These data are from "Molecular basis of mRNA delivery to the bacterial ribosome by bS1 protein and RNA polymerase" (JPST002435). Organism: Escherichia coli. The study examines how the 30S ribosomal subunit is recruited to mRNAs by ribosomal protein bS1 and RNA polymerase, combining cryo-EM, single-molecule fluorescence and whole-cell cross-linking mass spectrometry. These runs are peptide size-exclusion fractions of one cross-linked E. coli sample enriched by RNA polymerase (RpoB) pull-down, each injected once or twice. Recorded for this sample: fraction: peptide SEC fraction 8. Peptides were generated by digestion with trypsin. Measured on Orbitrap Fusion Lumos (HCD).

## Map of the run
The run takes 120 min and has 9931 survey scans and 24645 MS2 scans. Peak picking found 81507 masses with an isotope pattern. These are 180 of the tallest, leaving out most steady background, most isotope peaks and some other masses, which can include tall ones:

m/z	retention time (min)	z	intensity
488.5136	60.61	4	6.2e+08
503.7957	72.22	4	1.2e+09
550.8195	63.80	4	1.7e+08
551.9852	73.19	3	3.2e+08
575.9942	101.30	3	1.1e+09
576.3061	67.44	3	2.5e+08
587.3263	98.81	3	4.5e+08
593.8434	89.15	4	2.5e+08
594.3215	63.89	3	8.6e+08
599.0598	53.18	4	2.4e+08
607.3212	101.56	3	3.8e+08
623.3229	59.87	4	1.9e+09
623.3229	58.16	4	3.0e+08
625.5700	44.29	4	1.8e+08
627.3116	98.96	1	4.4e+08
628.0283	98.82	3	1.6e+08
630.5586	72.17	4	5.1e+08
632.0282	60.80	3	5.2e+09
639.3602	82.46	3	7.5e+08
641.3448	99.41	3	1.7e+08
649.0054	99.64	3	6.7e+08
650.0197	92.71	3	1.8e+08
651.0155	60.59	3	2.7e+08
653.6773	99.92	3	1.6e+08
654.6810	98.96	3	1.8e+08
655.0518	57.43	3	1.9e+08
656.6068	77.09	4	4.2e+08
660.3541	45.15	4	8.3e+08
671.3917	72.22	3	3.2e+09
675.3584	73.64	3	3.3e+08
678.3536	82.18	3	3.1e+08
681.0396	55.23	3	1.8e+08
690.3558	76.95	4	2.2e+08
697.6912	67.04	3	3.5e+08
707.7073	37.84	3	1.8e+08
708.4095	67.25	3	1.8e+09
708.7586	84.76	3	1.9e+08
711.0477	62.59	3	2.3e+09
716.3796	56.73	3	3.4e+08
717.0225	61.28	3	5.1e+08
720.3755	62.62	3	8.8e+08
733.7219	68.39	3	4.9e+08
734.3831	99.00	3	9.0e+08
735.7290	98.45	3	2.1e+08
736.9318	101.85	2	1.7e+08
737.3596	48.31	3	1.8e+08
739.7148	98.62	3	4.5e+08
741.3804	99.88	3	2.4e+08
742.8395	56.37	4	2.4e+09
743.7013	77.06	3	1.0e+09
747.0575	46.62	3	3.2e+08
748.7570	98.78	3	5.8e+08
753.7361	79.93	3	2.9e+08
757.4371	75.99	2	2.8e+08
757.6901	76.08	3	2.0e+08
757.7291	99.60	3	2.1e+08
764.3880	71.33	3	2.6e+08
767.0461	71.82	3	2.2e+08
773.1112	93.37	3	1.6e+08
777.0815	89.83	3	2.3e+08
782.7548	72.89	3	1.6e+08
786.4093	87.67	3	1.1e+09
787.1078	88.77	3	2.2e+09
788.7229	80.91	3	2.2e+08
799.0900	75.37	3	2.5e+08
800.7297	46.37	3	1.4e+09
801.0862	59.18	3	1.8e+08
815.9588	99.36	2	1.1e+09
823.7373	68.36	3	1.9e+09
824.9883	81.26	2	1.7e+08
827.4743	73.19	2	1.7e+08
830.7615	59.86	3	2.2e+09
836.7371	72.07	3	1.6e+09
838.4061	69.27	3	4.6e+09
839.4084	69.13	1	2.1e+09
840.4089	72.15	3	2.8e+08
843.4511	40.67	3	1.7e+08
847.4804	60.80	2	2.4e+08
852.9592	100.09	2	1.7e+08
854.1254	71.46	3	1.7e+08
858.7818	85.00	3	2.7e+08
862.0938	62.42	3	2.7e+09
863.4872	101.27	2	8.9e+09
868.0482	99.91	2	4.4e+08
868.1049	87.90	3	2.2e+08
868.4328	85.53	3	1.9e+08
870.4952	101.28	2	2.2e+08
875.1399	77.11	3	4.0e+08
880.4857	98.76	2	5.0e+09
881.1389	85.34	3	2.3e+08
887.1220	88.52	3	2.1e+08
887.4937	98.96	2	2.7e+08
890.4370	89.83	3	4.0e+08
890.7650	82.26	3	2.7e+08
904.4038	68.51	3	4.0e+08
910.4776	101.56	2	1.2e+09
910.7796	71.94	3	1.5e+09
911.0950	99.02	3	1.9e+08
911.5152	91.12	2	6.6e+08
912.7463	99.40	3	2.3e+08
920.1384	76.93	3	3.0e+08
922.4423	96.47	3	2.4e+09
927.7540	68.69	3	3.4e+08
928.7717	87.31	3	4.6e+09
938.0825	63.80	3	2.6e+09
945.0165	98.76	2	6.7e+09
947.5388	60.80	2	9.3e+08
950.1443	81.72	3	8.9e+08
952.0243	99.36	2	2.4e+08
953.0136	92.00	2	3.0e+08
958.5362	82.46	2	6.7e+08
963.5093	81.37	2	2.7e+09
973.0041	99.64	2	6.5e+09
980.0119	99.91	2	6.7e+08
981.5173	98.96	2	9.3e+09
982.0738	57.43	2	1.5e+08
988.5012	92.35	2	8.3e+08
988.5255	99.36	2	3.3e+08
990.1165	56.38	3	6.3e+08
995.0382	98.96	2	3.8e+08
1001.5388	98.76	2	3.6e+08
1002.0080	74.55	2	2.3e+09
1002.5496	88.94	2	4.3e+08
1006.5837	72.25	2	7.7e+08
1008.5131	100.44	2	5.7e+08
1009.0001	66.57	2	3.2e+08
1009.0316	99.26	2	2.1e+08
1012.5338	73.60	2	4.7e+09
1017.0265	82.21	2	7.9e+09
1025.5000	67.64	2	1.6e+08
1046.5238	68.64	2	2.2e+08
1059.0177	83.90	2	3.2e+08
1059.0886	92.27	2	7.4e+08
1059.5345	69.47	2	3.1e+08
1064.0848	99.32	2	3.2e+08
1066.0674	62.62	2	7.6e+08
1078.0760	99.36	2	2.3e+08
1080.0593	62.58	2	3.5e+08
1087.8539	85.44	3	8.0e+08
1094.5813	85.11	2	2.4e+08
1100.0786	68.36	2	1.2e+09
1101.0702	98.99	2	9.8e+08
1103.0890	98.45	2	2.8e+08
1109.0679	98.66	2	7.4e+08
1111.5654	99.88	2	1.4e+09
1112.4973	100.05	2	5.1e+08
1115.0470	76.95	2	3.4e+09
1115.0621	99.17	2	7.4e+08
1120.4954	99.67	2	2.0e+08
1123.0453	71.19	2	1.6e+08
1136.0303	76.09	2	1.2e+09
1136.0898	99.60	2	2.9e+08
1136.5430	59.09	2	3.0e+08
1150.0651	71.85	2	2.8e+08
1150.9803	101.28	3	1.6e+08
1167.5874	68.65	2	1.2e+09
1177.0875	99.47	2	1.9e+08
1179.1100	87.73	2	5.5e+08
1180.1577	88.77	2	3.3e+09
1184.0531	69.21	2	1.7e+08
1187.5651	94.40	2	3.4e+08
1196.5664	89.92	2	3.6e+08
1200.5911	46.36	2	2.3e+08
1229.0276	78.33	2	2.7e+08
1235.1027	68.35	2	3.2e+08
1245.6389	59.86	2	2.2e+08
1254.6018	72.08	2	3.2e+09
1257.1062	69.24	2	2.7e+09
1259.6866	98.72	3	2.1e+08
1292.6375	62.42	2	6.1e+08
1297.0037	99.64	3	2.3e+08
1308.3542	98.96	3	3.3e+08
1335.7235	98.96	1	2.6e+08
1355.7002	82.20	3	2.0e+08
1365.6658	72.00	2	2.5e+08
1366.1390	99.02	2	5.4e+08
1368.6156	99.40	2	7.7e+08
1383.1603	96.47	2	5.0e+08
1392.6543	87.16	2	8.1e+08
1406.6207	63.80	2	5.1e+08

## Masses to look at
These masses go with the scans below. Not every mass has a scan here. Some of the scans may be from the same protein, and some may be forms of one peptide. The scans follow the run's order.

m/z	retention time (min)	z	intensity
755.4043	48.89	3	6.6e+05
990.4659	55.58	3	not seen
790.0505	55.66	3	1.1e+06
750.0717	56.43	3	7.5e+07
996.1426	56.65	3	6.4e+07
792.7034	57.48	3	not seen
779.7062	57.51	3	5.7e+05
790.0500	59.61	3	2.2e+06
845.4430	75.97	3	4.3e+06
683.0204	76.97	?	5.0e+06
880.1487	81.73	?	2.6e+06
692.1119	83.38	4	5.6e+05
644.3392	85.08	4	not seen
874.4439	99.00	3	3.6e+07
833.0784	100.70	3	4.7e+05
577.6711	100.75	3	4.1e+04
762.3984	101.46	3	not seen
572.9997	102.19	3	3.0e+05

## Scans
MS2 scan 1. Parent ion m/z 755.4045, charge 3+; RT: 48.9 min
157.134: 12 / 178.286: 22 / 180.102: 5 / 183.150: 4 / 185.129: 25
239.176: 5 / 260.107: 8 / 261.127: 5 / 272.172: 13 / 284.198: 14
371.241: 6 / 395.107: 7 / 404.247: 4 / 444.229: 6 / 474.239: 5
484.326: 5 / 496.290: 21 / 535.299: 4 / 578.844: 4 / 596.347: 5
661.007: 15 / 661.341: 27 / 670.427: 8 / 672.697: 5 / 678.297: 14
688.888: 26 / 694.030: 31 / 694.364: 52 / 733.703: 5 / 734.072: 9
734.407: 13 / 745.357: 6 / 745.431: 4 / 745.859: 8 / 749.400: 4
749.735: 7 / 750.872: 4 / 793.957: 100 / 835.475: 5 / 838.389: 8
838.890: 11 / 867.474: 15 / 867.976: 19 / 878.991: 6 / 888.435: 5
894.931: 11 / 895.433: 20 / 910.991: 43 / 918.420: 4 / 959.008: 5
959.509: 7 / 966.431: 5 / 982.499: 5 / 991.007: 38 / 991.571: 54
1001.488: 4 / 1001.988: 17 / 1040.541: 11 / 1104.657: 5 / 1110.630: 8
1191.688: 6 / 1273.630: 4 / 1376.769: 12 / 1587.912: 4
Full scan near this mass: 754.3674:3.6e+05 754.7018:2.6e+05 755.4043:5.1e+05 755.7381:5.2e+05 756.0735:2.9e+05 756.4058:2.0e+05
Fragment matches: 793.957 y15^2; 991.571 y9; 694.364 y19^3+i; 910.991 y17^2; 991.007 y18^2; 694.030 y19^3; 661.341 y18^3+i; 688.888 y13^2; 185.129 b2; 496.290 y9^2; 867.976 y16^2+i; 867.474 y16^2; 661.007 y18^3; 284.198 b3; 678.297 b6; 734.407 parent-CH4SO^3+i; 272.172 y2; 1376.769 y13; 157.134 a2; 1040.541 y19^2; 734.072 parent-CH4SO^3; 260.107 internal VC(+57.02); 670.427 y6; 959.509 y18-CH4SO^2+i; 749.735 parent-NH3^3; 395.107 internal C(+57.02)SM(+15.99); 1191.688 y11; 878.991 y17-CH4SO^2; 371.241 y3; 444.229 b4; 484.326 y4; 596.347 y11^2; 959.008 y18-CH4SO^2; 835.475 y16-CH4SO^2; 888.435 b8; 1104.657 y10; 982.499 y18-NH3^2; 404.247 y7^2; 745.431 y14^2; 749.400 parent-H2O^3; 1273.630 b12
Possible sequences:
1. LAVC(+57.02)SM(+15.99)PIGQSLPSHSVIVPR (confidence 0.99)

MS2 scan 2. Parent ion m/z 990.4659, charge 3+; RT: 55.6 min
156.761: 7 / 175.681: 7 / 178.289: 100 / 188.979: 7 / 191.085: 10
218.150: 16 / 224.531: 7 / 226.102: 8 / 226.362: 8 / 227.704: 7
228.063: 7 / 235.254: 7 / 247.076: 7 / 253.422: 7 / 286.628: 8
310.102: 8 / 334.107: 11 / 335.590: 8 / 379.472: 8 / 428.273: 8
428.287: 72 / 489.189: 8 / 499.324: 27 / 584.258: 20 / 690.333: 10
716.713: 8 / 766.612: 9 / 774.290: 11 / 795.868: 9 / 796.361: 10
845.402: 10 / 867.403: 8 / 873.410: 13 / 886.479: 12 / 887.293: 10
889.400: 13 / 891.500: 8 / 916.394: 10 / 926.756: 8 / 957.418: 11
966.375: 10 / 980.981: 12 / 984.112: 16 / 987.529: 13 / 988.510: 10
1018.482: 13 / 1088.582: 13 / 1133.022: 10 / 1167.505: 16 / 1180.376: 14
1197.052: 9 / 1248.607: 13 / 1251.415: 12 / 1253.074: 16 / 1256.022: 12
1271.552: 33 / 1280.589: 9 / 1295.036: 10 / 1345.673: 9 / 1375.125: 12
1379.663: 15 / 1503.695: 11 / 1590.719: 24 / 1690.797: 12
Fragment matches: 428.287 y4; 1271.552 b24^2; 499.324 y5; 1590.719 y15; 584.258 b11^2; 1167.505 b11; 218.150 y2; 1379.663 b13; 987.529 y9; 1088.582 y10; 1248.607 y11; 886.479 y8; 1503.695 y14; 690.333 b13^2; 796.361 b7; 845.402 y16^2; 1280.589 b12; 795.868 y15^2; 867.403 b8
Possible sequences:
1. GANFDKYAGQDIVSN(-17.03)ASC(+57.02)TTNC(+57.02)LAPLAK (confidence 0.40)
2. none of these (confidence 0.60)

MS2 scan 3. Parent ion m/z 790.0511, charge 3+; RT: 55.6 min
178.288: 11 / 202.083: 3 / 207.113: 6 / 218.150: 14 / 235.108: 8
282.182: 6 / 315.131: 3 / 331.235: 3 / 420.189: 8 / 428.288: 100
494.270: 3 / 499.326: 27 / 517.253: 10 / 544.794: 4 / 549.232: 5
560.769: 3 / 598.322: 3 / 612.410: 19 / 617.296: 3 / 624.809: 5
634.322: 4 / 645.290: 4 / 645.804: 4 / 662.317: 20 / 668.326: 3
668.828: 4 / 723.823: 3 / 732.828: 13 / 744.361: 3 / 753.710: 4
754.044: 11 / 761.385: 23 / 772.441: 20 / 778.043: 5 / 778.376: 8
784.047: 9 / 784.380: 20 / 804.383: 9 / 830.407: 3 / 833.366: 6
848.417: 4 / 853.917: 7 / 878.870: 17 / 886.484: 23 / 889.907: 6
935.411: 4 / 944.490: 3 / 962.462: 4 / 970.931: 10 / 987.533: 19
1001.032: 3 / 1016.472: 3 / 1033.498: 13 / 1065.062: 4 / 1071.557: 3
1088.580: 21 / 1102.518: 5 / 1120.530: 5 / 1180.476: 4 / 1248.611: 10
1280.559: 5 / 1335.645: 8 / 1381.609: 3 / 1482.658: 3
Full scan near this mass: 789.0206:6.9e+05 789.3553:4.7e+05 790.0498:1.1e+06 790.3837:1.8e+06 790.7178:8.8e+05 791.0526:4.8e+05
Fragment matches: no assignments
Possible sequences: no peptide assigned

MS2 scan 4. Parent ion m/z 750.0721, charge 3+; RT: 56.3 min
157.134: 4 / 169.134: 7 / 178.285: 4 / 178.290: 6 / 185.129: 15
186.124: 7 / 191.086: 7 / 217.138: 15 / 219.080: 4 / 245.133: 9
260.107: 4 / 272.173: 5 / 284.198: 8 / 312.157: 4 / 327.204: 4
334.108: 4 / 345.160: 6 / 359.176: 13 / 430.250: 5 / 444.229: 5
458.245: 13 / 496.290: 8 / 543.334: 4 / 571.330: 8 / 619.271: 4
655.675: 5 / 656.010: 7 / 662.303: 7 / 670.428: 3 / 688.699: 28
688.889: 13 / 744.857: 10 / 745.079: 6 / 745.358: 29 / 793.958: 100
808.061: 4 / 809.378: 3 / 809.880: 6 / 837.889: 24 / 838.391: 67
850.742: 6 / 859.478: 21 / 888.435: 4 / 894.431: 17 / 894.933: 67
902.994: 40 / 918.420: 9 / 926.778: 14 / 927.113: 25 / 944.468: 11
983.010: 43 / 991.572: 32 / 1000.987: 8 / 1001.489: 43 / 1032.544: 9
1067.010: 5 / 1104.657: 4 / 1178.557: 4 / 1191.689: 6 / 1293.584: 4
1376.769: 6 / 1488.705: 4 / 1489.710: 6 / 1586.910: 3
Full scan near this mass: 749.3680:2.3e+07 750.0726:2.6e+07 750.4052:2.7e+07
Against scan 1, the neutral mass is about 16.00 Da lighter. Shared peaks include scan 1's y6, y9, y9^2, y10, y11, y13, y13^2 and y15^2. Shifted by that mass, divided by the ion's charge: scan 1's b6 to 662.303, y16^2 to 859.478, y17^2 to 902.994, y18^2 to 983.010, y18^3 to 655.675.
Fragment matches: 793.958 y15^2; 983.010 y18^2; 902.994 y17^2; 991.572 y9; 688.699 y19^3; 859.478 y16^2; 185.129 b2; 688.889 y13^2; 1032.544 y19^2; 284.198 b3; 496.290 y9^2; 656.010 y18^3+i; 662.303 b6; 186.124 y3^2; 1191.689 y11; 1376.769 y13; 272.173 y2; 655.675 y18^3; 444.229 b4; 157.134 a2; 1104.657 y10; 327.204 y6-NH3^2; 1586.910 y15; 670.428 y6
Possible sequences:
1. LAVC(+57.02)SMPIGQSLPSHSVIVPR (confidence 0.99)
Probably co-isolated: IMNVLGEPVDMKGEIGEEER (3+), giving 245.133 b2; 359.176 b3; 458.245 b4; 571.330 b5; 619.271 y5; 918.420 y8; 1488.705 y13

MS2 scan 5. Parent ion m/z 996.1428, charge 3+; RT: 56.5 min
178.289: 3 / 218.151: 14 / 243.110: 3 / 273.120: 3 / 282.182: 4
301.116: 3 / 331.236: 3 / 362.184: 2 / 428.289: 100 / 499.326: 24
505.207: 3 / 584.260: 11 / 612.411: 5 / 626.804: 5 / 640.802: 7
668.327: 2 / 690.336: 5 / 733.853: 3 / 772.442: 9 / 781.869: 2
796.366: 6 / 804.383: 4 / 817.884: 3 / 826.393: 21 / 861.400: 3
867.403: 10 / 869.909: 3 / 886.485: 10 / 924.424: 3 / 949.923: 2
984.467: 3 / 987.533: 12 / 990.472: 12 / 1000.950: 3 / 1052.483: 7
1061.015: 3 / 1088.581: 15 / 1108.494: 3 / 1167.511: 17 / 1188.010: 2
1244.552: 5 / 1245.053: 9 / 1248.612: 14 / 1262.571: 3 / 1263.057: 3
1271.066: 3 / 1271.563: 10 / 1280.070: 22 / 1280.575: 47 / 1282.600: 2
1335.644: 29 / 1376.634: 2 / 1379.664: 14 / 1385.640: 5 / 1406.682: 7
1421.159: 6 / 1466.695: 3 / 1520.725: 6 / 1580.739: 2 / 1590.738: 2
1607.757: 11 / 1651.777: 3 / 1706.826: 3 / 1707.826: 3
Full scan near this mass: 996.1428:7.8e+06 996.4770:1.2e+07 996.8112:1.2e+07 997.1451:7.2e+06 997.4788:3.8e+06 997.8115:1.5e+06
Fragment matches: 428.289 y4; 1280.575 b24^2+i; 1335.644 y12; 499.326 y5; 1280.070 b24^2; 826.393 b16^2; 1167.511 b11; 1088.581 y10; 1379.664 b13; 218.151 y2; 1248.612 y11; 990.472 parent-NH3^3; 987.533 y9; 1607.757 y15; 584.260 b11^2; 886.485 y8; 867.403 b8; 1271.563 b24-NH3^2; 1245.053 b23^2+i; 772.442 y7; 640.802 b12^2; 1406.682 y13; 1052.483 b10; 796.366 b7; 1520.725 y14; 1421.159 y26-NH3^2; 612.411 y6; 1244.552 b23^2; 690.336 b13^2; 804.383 y15^2; 282.182 internal LAP; 1271.066 b24-H2O^2; 869.909 b17^2; 243.110 b3; 273.120 internal SNA; 1707.826 y16+i; 1466.695 b14; 1651.777 b16; 924.424 b9; 331.236 y3; 817.884 b16-NH3^2; 301.116 internal GQD; 1706.826 y16; 861.400 b17-NH3^2; 505.207 b5; 733.853 b14^2; 668.327 y12^2; 1590.738 y15-NH3; 1188.010 b22^2; 1580.739 b15; 1376.634 b26-NH3^2; 781.869 b15-H2O^2; 949.923 b18^2
Possible sequences:
1. GANFDKYAGQDIVSNASC(+57.02)TTNC(+57.02)LAPLAK (confidence 0.99)

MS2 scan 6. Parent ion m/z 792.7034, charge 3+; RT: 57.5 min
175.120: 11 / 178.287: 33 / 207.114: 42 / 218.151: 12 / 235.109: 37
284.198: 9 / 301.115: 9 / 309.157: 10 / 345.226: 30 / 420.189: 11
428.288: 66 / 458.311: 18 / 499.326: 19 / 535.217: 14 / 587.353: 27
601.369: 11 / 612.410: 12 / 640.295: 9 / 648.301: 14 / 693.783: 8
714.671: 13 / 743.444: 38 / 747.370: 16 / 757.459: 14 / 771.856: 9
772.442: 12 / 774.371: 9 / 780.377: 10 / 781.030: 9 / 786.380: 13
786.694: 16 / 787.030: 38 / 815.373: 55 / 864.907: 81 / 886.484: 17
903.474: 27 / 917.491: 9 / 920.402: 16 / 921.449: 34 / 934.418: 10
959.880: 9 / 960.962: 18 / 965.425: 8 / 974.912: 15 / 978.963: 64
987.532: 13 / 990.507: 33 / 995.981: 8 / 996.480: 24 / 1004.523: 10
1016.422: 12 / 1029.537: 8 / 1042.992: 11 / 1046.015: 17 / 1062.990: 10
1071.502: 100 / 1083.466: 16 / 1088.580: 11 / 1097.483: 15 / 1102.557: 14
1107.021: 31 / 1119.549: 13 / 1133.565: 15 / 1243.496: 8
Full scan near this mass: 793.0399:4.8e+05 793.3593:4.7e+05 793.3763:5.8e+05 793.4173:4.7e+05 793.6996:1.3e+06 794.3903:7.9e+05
Fragment matches: no assignments
Possible sequences: none found

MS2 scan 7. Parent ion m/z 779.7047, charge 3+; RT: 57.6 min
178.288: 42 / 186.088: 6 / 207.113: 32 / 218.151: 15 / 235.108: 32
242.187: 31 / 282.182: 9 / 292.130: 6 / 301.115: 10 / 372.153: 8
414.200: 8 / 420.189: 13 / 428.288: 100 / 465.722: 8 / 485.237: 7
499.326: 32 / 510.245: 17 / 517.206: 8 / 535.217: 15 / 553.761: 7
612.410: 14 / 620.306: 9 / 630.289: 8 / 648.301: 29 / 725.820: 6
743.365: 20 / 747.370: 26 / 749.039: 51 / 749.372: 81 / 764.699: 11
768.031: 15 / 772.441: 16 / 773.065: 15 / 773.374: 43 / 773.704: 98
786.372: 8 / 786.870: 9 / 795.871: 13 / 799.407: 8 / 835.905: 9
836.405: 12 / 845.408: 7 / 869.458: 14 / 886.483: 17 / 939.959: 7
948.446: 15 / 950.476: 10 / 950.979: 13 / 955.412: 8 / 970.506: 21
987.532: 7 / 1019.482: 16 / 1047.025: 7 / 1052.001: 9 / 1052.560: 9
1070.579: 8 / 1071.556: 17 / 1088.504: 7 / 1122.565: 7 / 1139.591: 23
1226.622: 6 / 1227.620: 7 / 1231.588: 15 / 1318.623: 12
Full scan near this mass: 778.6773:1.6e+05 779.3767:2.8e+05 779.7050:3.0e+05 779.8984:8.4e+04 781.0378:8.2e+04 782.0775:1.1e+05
Fragment matches: no assignments
Possible sequences: none found

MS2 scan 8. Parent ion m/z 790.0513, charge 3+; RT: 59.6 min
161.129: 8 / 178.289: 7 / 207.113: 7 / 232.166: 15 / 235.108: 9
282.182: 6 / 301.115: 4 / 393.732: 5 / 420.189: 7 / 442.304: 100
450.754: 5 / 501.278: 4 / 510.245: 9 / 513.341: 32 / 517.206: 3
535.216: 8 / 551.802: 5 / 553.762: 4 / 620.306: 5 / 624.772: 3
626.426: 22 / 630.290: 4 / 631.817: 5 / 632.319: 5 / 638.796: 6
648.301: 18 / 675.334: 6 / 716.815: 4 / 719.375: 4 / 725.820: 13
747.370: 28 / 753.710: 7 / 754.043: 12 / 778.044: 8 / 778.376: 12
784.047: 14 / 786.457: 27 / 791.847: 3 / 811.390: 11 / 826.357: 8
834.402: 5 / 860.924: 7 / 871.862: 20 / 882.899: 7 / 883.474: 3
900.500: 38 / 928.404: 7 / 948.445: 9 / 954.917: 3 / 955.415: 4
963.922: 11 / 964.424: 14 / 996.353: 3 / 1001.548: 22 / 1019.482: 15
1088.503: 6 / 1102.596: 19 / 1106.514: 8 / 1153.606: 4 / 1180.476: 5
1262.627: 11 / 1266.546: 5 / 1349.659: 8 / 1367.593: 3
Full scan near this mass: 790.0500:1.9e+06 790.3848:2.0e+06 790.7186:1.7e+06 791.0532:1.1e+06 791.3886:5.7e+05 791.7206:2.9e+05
Fragment matches: 900.500 y8; 747.370 b7; 786.457 y7; 1001.548 y9; 1102.596 y10; 648.301 b6; 1019.482 b10; 784.047 parent-H2O^3; 811.390 y15^2; 1262.627 y11; 948.445 b9; 235.108 b2; 1349.659 y12; 535.216 b5; 1106.514 b11; 860.924 y16^2; 420.189 b4; 207.113 a2; 675.334 y12^2; 282.182 internal LAP; 1088.503 b11-H2O; 450.754 y8^2; 632.319 y11^2+i; 1266.546 b12; 620.306 a6; 551.802 y10^2; 631.817 y11^2; 834.402 b8; 393.732 y7^2; 630.290 b6-H2O; 501.278 y9^2; 301.115 internal GQD; 719.375 a7; 883.474 y8-NH3; 517.206 b5-H2O; 1367.593 b13
Possible sequences:
1. YAGQDIVSNASC(+57.02)TTNC(+71.04)LAPLAK (confidence 0.65)
2. none of these (confidence 0.35)

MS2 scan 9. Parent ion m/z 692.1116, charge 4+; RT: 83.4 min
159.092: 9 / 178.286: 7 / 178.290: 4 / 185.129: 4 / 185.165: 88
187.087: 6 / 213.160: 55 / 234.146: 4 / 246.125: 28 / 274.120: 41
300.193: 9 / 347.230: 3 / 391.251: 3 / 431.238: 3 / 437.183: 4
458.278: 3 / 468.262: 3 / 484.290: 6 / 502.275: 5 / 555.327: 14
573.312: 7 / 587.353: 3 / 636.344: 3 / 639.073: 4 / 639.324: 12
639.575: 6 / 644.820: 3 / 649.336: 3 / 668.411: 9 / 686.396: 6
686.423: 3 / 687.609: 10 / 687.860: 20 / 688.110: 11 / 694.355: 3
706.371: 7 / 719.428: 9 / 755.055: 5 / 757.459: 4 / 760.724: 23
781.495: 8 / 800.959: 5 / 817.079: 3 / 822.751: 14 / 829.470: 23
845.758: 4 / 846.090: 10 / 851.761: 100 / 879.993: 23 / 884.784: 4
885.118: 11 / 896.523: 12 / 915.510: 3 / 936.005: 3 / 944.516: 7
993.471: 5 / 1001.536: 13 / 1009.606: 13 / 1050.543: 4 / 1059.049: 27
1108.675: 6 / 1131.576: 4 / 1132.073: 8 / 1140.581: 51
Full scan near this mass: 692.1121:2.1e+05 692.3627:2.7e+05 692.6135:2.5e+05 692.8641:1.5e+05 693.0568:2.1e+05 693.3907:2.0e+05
Fragment matches: 851.761 y22^3; 185.165 a2; 213.160 b2; 1140.581 y20^2; 274.120 internal SW; 246.125 internal SW-CO; 1059.049 y19^2; 829.470 y15^2; 760.724 y20^3; 879.993 y16^2; 687.860 parent-NH3^4; 822.751 y21^3; 555.327 y5; 1009.606 y9; 1001.536 y18^2; 896.523 y8; 639.324 y22^4+i; 688.110 parent-NH3^4+i; 885.118 y23^3+i; 687.609 parent-H2O^4; 668.411 y6; 300.193 b3; 719.428 y13^2; 159.092 immonium W; 1132.073 y20-NH3^2; 781.495 y7; 706.371 y19^3; 944.516 y17^2; 1108.675 y10; 484.290 y4; 639.575 y22^4+2i; 800.959 y14^2; 884.784 y23^3; 185.129 internal IA; 639.073 y22^4; 1131.576 y20-H2O^2; 437.183 internal SWY; 1050.543 y19-NH3^2; 234.146 y2; 468.262 b4-H2O; 936.005 y17-NH3^2; 347.230 y3; 391.251 y7^2; 649.336 b5
Possible sequences:
1. LVSWYDNETGYSNKVLDLIAHISK (confidence 0.99)

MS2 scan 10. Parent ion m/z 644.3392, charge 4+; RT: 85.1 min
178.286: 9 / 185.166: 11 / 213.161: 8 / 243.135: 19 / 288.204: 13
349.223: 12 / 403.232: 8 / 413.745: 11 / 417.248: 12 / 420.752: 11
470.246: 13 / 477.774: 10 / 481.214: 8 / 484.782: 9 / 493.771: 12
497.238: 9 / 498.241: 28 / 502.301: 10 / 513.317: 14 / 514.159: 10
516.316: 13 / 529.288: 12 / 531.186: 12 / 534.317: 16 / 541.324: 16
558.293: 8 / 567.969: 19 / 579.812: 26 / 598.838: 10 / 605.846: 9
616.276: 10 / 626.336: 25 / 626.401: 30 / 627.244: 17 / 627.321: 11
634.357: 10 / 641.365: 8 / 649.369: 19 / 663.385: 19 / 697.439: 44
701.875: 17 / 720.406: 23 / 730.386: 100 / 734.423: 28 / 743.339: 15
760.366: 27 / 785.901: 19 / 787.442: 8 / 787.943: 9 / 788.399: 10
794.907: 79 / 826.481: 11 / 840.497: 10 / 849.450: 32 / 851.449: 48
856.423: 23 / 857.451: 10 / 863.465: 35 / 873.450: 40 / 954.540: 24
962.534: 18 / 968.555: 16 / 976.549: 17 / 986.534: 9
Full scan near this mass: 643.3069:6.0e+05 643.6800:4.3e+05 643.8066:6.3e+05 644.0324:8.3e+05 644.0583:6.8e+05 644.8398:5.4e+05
Fragment matches: 730.386 y14^2; 794.907 y15^2; 851.449 y16^2; 873.450 b8; 760.366 b7; 579.812 y11^2; 856.423 b8-NH3; 567.969 y16^3; 785.901 y15-H2O^2; 701.875 y13^2; 743.339 b7-NH3; 470.246 y9-NH3^2; 529.288 y10^2; 185.166 a2; 857.451 y8; 986.534 b9; 213.161 b2
Possible sequences:
1. VINDNFGIIEGLMTTVHATTATQK (confidence 0.90)

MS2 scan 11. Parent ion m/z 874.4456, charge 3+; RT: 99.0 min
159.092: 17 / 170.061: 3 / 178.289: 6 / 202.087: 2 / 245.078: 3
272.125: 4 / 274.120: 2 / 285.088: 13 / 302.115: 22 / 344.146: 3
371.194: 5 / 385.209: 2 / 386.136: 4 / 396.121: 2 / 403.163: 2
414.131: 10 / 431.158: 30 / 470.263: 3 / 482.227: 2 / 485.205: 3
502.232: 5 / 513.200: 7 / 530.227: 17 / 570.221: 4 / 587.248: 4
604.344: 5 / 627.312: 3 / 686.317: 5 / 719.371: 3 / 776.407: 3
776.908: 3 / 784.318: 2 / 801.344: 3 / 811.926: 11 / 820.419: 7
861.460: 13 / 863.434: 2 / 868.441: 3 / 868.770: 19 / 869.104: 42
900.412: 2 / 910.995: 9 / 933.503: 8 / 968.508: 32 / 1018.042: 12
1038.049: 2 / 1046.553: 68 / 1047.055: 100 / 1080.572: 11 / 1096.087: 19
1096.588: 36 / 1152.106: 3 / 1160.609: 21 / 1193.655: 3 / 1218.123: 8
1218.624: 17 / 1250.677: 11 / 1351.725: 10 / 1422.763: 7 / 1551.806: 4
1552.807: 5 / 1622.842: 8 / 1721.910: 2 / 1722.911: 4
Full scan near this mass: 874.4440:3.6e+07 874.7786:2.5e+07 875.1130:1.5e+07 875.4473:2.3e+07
Fragment matches: 1047.055 y20^2+i; 1046.553 y20^2; 869.104 parent-NH3^3+i; 1096.588 y21^2+i; 968.508 y18^2; 431.158 b3; 302.115 b2; 1160.609 y22^2; 868.770 parent-NH3^3; 1096.087 y21^2; 1218.624 y23^2+i; 530.227 b4; 159.092 immonium W; 861.460 y16^2; 1018.042 y19^2; 1080.572 y9; 811.926 y15^2; 1250.677 y11; 1351.725 y12; 910.995 y17^2; 933.503 y8; 1622.842 y15; 1218.123 y23^2; 820.419 y7; 1422.763 y13; 371.194 internal VGVD; 502.232 a4; 604.344 y5; 686.317 b6; 1552.807 y14+i; 1551.806 y14; 587.248 b5; 272.125 internal GVD; 1722.911 y16+i; 719.371 y6; 1193.655 y10; 1152.106 y22-NH3^2; 801.344 b7; 776.908 y14^2+i; 776.407 y14^2; 344.146 internal DEV; 868.441 parent-H2O^3; 245.078 internal DE; 1721.910 y16; 274.120 a2; 900.412 b8; 1038.049 y20-NH3^2; 385.209 internal EVGV; 403.163 a3
Possible sequences:
1. WDEVGVDVVAEATGLFLTDETARK (confidence 0.99)

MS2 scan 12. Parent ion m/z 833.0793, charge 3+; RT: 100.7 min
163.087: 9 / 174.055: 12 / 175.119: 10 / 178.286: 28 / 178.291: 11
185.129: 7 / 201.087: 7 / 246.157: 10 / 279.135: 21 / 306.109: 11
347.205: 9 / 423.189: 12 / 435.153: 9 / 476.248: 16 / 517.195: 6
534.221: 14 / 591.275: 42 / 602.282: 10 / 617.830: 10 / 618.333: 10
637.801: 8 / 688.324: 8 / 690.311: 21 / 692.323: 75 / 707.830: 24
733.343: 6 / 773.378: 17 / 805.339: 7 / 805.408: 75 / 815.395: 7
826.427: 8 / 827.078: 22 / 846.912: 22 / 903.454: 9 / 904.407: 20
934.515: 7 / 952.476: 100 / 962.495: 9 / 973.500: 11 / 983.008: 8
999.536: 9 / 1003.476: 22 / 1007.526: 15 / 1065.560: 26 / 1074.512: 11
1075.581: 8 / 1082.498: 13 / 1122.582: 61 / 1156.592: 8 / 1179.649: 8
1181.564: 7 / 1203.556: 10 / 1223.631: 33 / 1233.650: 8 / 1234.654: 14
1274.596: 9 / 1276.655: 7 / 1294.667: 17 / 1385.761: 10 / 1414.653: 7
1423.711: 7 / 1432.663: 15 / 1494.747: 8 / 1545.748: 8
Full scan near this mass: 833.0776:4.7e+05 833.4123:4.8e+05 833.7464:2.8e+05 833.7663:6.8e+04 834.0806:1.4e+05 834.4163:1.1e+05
Fragment matches: 952.476 y8; 805.408 y7; 692.323 y6; 1122.582 y10; 591.275 y5; 1223.631 y11; 1065.560 y9; 827.078 parent-H2O^3; 1003.476 b9; 690.311 b6; 904.407 b8; 1294.667 y12; 476.248 y4; 1432.663 b14; 534.221 b4; 973.500 y19-H2O^2; 1074.512 b10; 306.109 b2; 175.119 y1; 1203.556 b11; 246.157 y2; 163.087 a1; 347.205 y3; 435.153 b3; 1274.596 b12; 1545.748 b15; 1494.747 y14; 1423.711 y13; 1414.653 b14-H2O; 1276.655 y12-H2O; 805.339 b7; 201.087 internal AE
Possible sequences:
1. W(+3.99)DEVGVDVVAEATGLFLTDETAR (confidence 0.90)

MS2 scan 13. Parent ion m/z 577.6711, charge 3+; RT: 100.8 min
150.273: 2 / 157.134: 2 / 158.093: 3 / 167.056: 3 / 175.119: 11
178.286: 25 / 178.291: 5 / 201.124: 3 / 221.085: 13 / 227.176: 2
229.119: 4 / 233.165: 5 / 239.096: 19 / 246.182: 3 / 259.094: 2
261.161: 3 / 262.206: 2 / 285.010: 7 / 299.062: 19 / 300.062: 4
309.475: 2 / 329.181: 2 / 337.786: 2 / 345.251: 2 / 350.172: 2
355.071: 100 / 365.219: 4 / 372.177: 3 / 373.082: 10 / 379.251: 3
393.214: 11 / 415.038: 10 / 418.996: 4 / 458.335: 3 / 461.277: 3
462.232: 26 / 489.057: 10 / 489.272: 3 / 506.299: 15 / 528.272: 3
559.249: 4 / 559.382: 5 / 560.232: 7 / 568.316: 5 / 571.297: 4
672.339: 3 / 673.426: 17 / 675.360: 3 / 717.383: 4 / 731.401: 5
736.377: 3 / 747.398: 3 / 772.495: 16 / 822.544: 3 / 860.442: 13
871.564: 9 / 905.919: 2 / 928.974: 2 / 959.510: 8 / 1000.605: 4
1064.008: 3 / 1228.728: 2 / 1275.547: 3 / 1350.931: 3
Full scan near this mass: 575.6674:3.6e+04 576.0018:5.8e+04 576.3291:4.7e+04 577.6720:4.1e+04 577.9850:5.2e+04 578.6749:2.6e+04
Fragment matches: 673.426 y6; 772.495 y7; 860.442 b7; 871.564 y8; 959.510 b8; 731.401 b6; 233.165 a2; 559.382 y5; 1000.605 y9; 261.161 b2; 461.277 a4; 489.272 b4; 246.182 y2; 458.335 y4; 345.251 y3
Possible sequences:
1. LFEVE(+14.02)VEVVNTLVVK (confidence 0.75)
2. LFE(+14.02)VEVEVVNTLVVK (confidence 0.10)
3. none of these (confidence 0.15)
Too few site-determining ions to place the modification firmly.

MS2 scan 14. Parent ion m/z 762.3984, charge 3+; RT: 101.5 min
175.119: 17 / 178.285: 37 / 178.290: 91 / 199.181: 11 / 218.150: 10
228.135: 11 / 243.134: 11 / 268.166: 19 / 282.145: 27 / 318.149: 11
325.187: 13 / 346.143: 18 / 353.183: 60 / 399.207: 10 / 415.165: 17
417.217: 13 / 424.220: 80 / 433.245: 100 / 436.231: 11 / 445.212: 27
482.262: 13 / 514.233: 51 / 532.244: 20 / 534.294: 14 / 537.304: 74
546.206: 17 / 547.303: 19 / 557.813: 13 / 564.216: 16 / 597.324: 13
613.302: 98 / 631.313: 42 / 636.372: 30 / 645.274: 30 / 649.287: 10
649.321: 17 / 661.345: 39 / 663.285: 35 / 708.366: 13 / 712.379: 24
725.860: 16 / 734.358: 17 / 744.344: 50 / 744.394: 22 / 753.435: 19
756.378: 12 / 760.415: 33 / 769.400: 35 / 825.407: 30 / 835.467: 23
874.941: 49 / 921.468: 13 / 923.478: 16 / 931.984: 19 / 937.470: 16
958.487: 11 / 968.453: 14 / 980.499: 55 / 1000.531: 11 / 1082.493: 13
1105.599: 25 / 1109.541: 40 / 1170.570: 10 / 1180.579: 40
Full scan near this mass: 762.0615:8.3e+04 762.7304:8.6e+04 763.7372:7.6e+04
Fragment matches: 424.220 b5; 537.304 b6; 353.183 b4; 980.499 y9; 874.941 y17^2; 1109.541 y10; 1180.579 y11; 661.345 y6; 760.415 y7; 825.407 y16^2; 636.372 b7; 282.145 b3; 1105.599 b12; 835.467 b9; 547.303 y5; 175.119 y1; 923.478 y8; 725.860 y14^2; 325.187 a4; 228.135 internal VQ; 958.487 y19-NH3^2
Possible sequences:
1. (-17.03)-QVAAALVQAGNVAEGYVNGMLAR (confidence 0.99)
Probably co-isolated: TDTVNLATIAIAC(+57.02)AVGYLNFR (3+), giving 436.231 y3; 712.379 y5; 769.400 y6; 1000.531 b10; 1170.570 y10

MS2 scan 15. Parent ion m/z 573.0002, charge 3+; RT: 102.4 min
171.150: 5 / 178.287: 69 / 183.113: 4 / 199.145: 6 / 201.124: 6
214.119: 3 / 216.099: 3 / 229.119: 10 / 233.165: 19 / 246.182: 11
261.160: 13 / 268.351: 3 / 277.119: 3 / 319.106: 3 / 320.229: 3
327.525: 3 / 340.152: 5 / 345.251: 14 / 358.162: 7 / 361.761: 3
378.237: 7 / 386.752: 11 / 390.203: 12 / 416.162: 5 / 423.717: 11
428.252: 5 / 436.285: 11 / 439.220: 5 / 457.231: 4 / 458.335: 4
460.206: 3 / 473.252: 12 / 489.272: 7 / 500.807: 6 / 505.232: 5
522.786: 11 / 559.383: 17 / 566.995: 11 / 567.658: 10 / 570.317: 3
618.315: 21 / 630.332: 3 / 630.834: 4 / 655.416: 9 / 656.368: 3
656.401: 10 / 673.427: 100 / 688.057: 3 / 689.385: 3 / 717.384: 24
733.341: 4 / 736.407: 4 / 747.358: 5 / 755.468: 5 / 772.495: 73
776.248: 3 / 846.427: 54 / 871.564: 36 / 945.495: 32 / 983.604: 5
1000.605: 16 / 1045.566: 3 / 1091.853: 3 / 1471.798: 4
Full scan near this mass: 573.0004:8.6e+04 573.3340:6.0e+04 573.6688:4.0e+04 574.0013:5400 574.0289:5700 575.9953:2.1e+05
Fragment matches: 673.427 y6; 772.495 y7; 846.427 b7; 871.564 y8; 945.495 b8; 717.384 b6; 618.315 b5; 233.165 a2; 559.383 y5; 1000.605 y9; 345.251 y3; 261.160 b2; 390.203 b3; 386.752 y7^2; 566.995 parent-H2O^3; 246.182 y2; 436.285 y8^2; 229.119 internal EV; 656.401 y6-NH3; 655.416 y6-H2O; 489.272 b4; 378.237 y7-NH3^2; 358.162 internal EVE; 201.124 internal EV-CO; 500.807 y9^2; 199.145 internal VV; 171.150 internal VV-CO; 755.468 y7-NH3; 428.252 internal VNTL; 505.232 internal FEVE; 340.152 internal EVE-H2O; 1471.798 b13; 458.335 y4; 457.231 internal EVEV; 214.119 internal VN; 216.099 internal NT; 277.119 internal FE; 689.385 a6
Possible sequences:
1. LFEVEVEVVNTLVVK (confidence 0.99)

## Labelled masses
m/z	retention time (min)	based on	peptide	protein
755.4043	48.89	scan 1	LAVC(+57.02)SM(+15.99)PIGQSLPSHSVIVPR	dnaN
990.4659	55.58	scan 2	GANFDKYAGQDIVSN(-17.03)ASC(+57.02)TTNC(+57.02)LAPLAK (only a guess)	gapA, if the peptide is right
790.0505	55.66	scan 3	unassigned	-
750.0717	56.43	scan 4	LAVC(+57.02)SMPIGQSLPSHSVIVPR	dnaN
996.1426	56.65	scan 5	GANFDKYAGQDIVSNASC(+57.02)TTNC(+57.02)LAPLAK	gapA
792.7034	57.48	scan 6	unassigned	-
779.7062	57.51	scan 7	unassigned	-
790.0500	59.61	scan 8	YAGQDIVSNASC(+57.02)TTNC(+71.04)LAPLAK (uncertain)	gapA, if the peptide is right
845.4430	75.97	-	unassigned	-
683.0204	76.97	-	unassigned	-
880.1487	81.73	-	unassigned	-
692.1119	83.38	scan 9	LVSWYDNETGYSNKVLDLIAHISK	gapA
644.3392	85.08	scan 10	VINDNFGIIEGLMTTVHATTATQK	gapA
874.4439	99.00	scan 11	WDEVGVDVVAEATGLFLTDETARK	gapA
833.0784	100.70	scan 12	W(+3.99)DEVGVDVVAEATGLFLTDETAR	gapA
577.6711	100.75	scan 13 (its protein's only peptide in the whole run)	LFEVE(+14.02)VEVVNTLVVK (site uncertain)	rplW (rests on one peptide)
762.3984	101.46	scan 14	(-17.03)-QVAAALVQAGNVAEGYVNGMLAR	fruB
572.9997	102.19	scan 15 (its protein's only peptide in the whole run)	LFEVEVEVVNTLVVK	rplW (rests on one peptide)

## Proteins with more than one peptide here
- Scans 5, 9, 10, 11 and 12: 5 peptides of Glyceraldehyde-3-phosphate dehydrogenase A (gapA, P0A9B4). These scans cover residues 85-108, 133-184 and 308-331 of its 331 residues. Scans 2 and 8 may belong here too.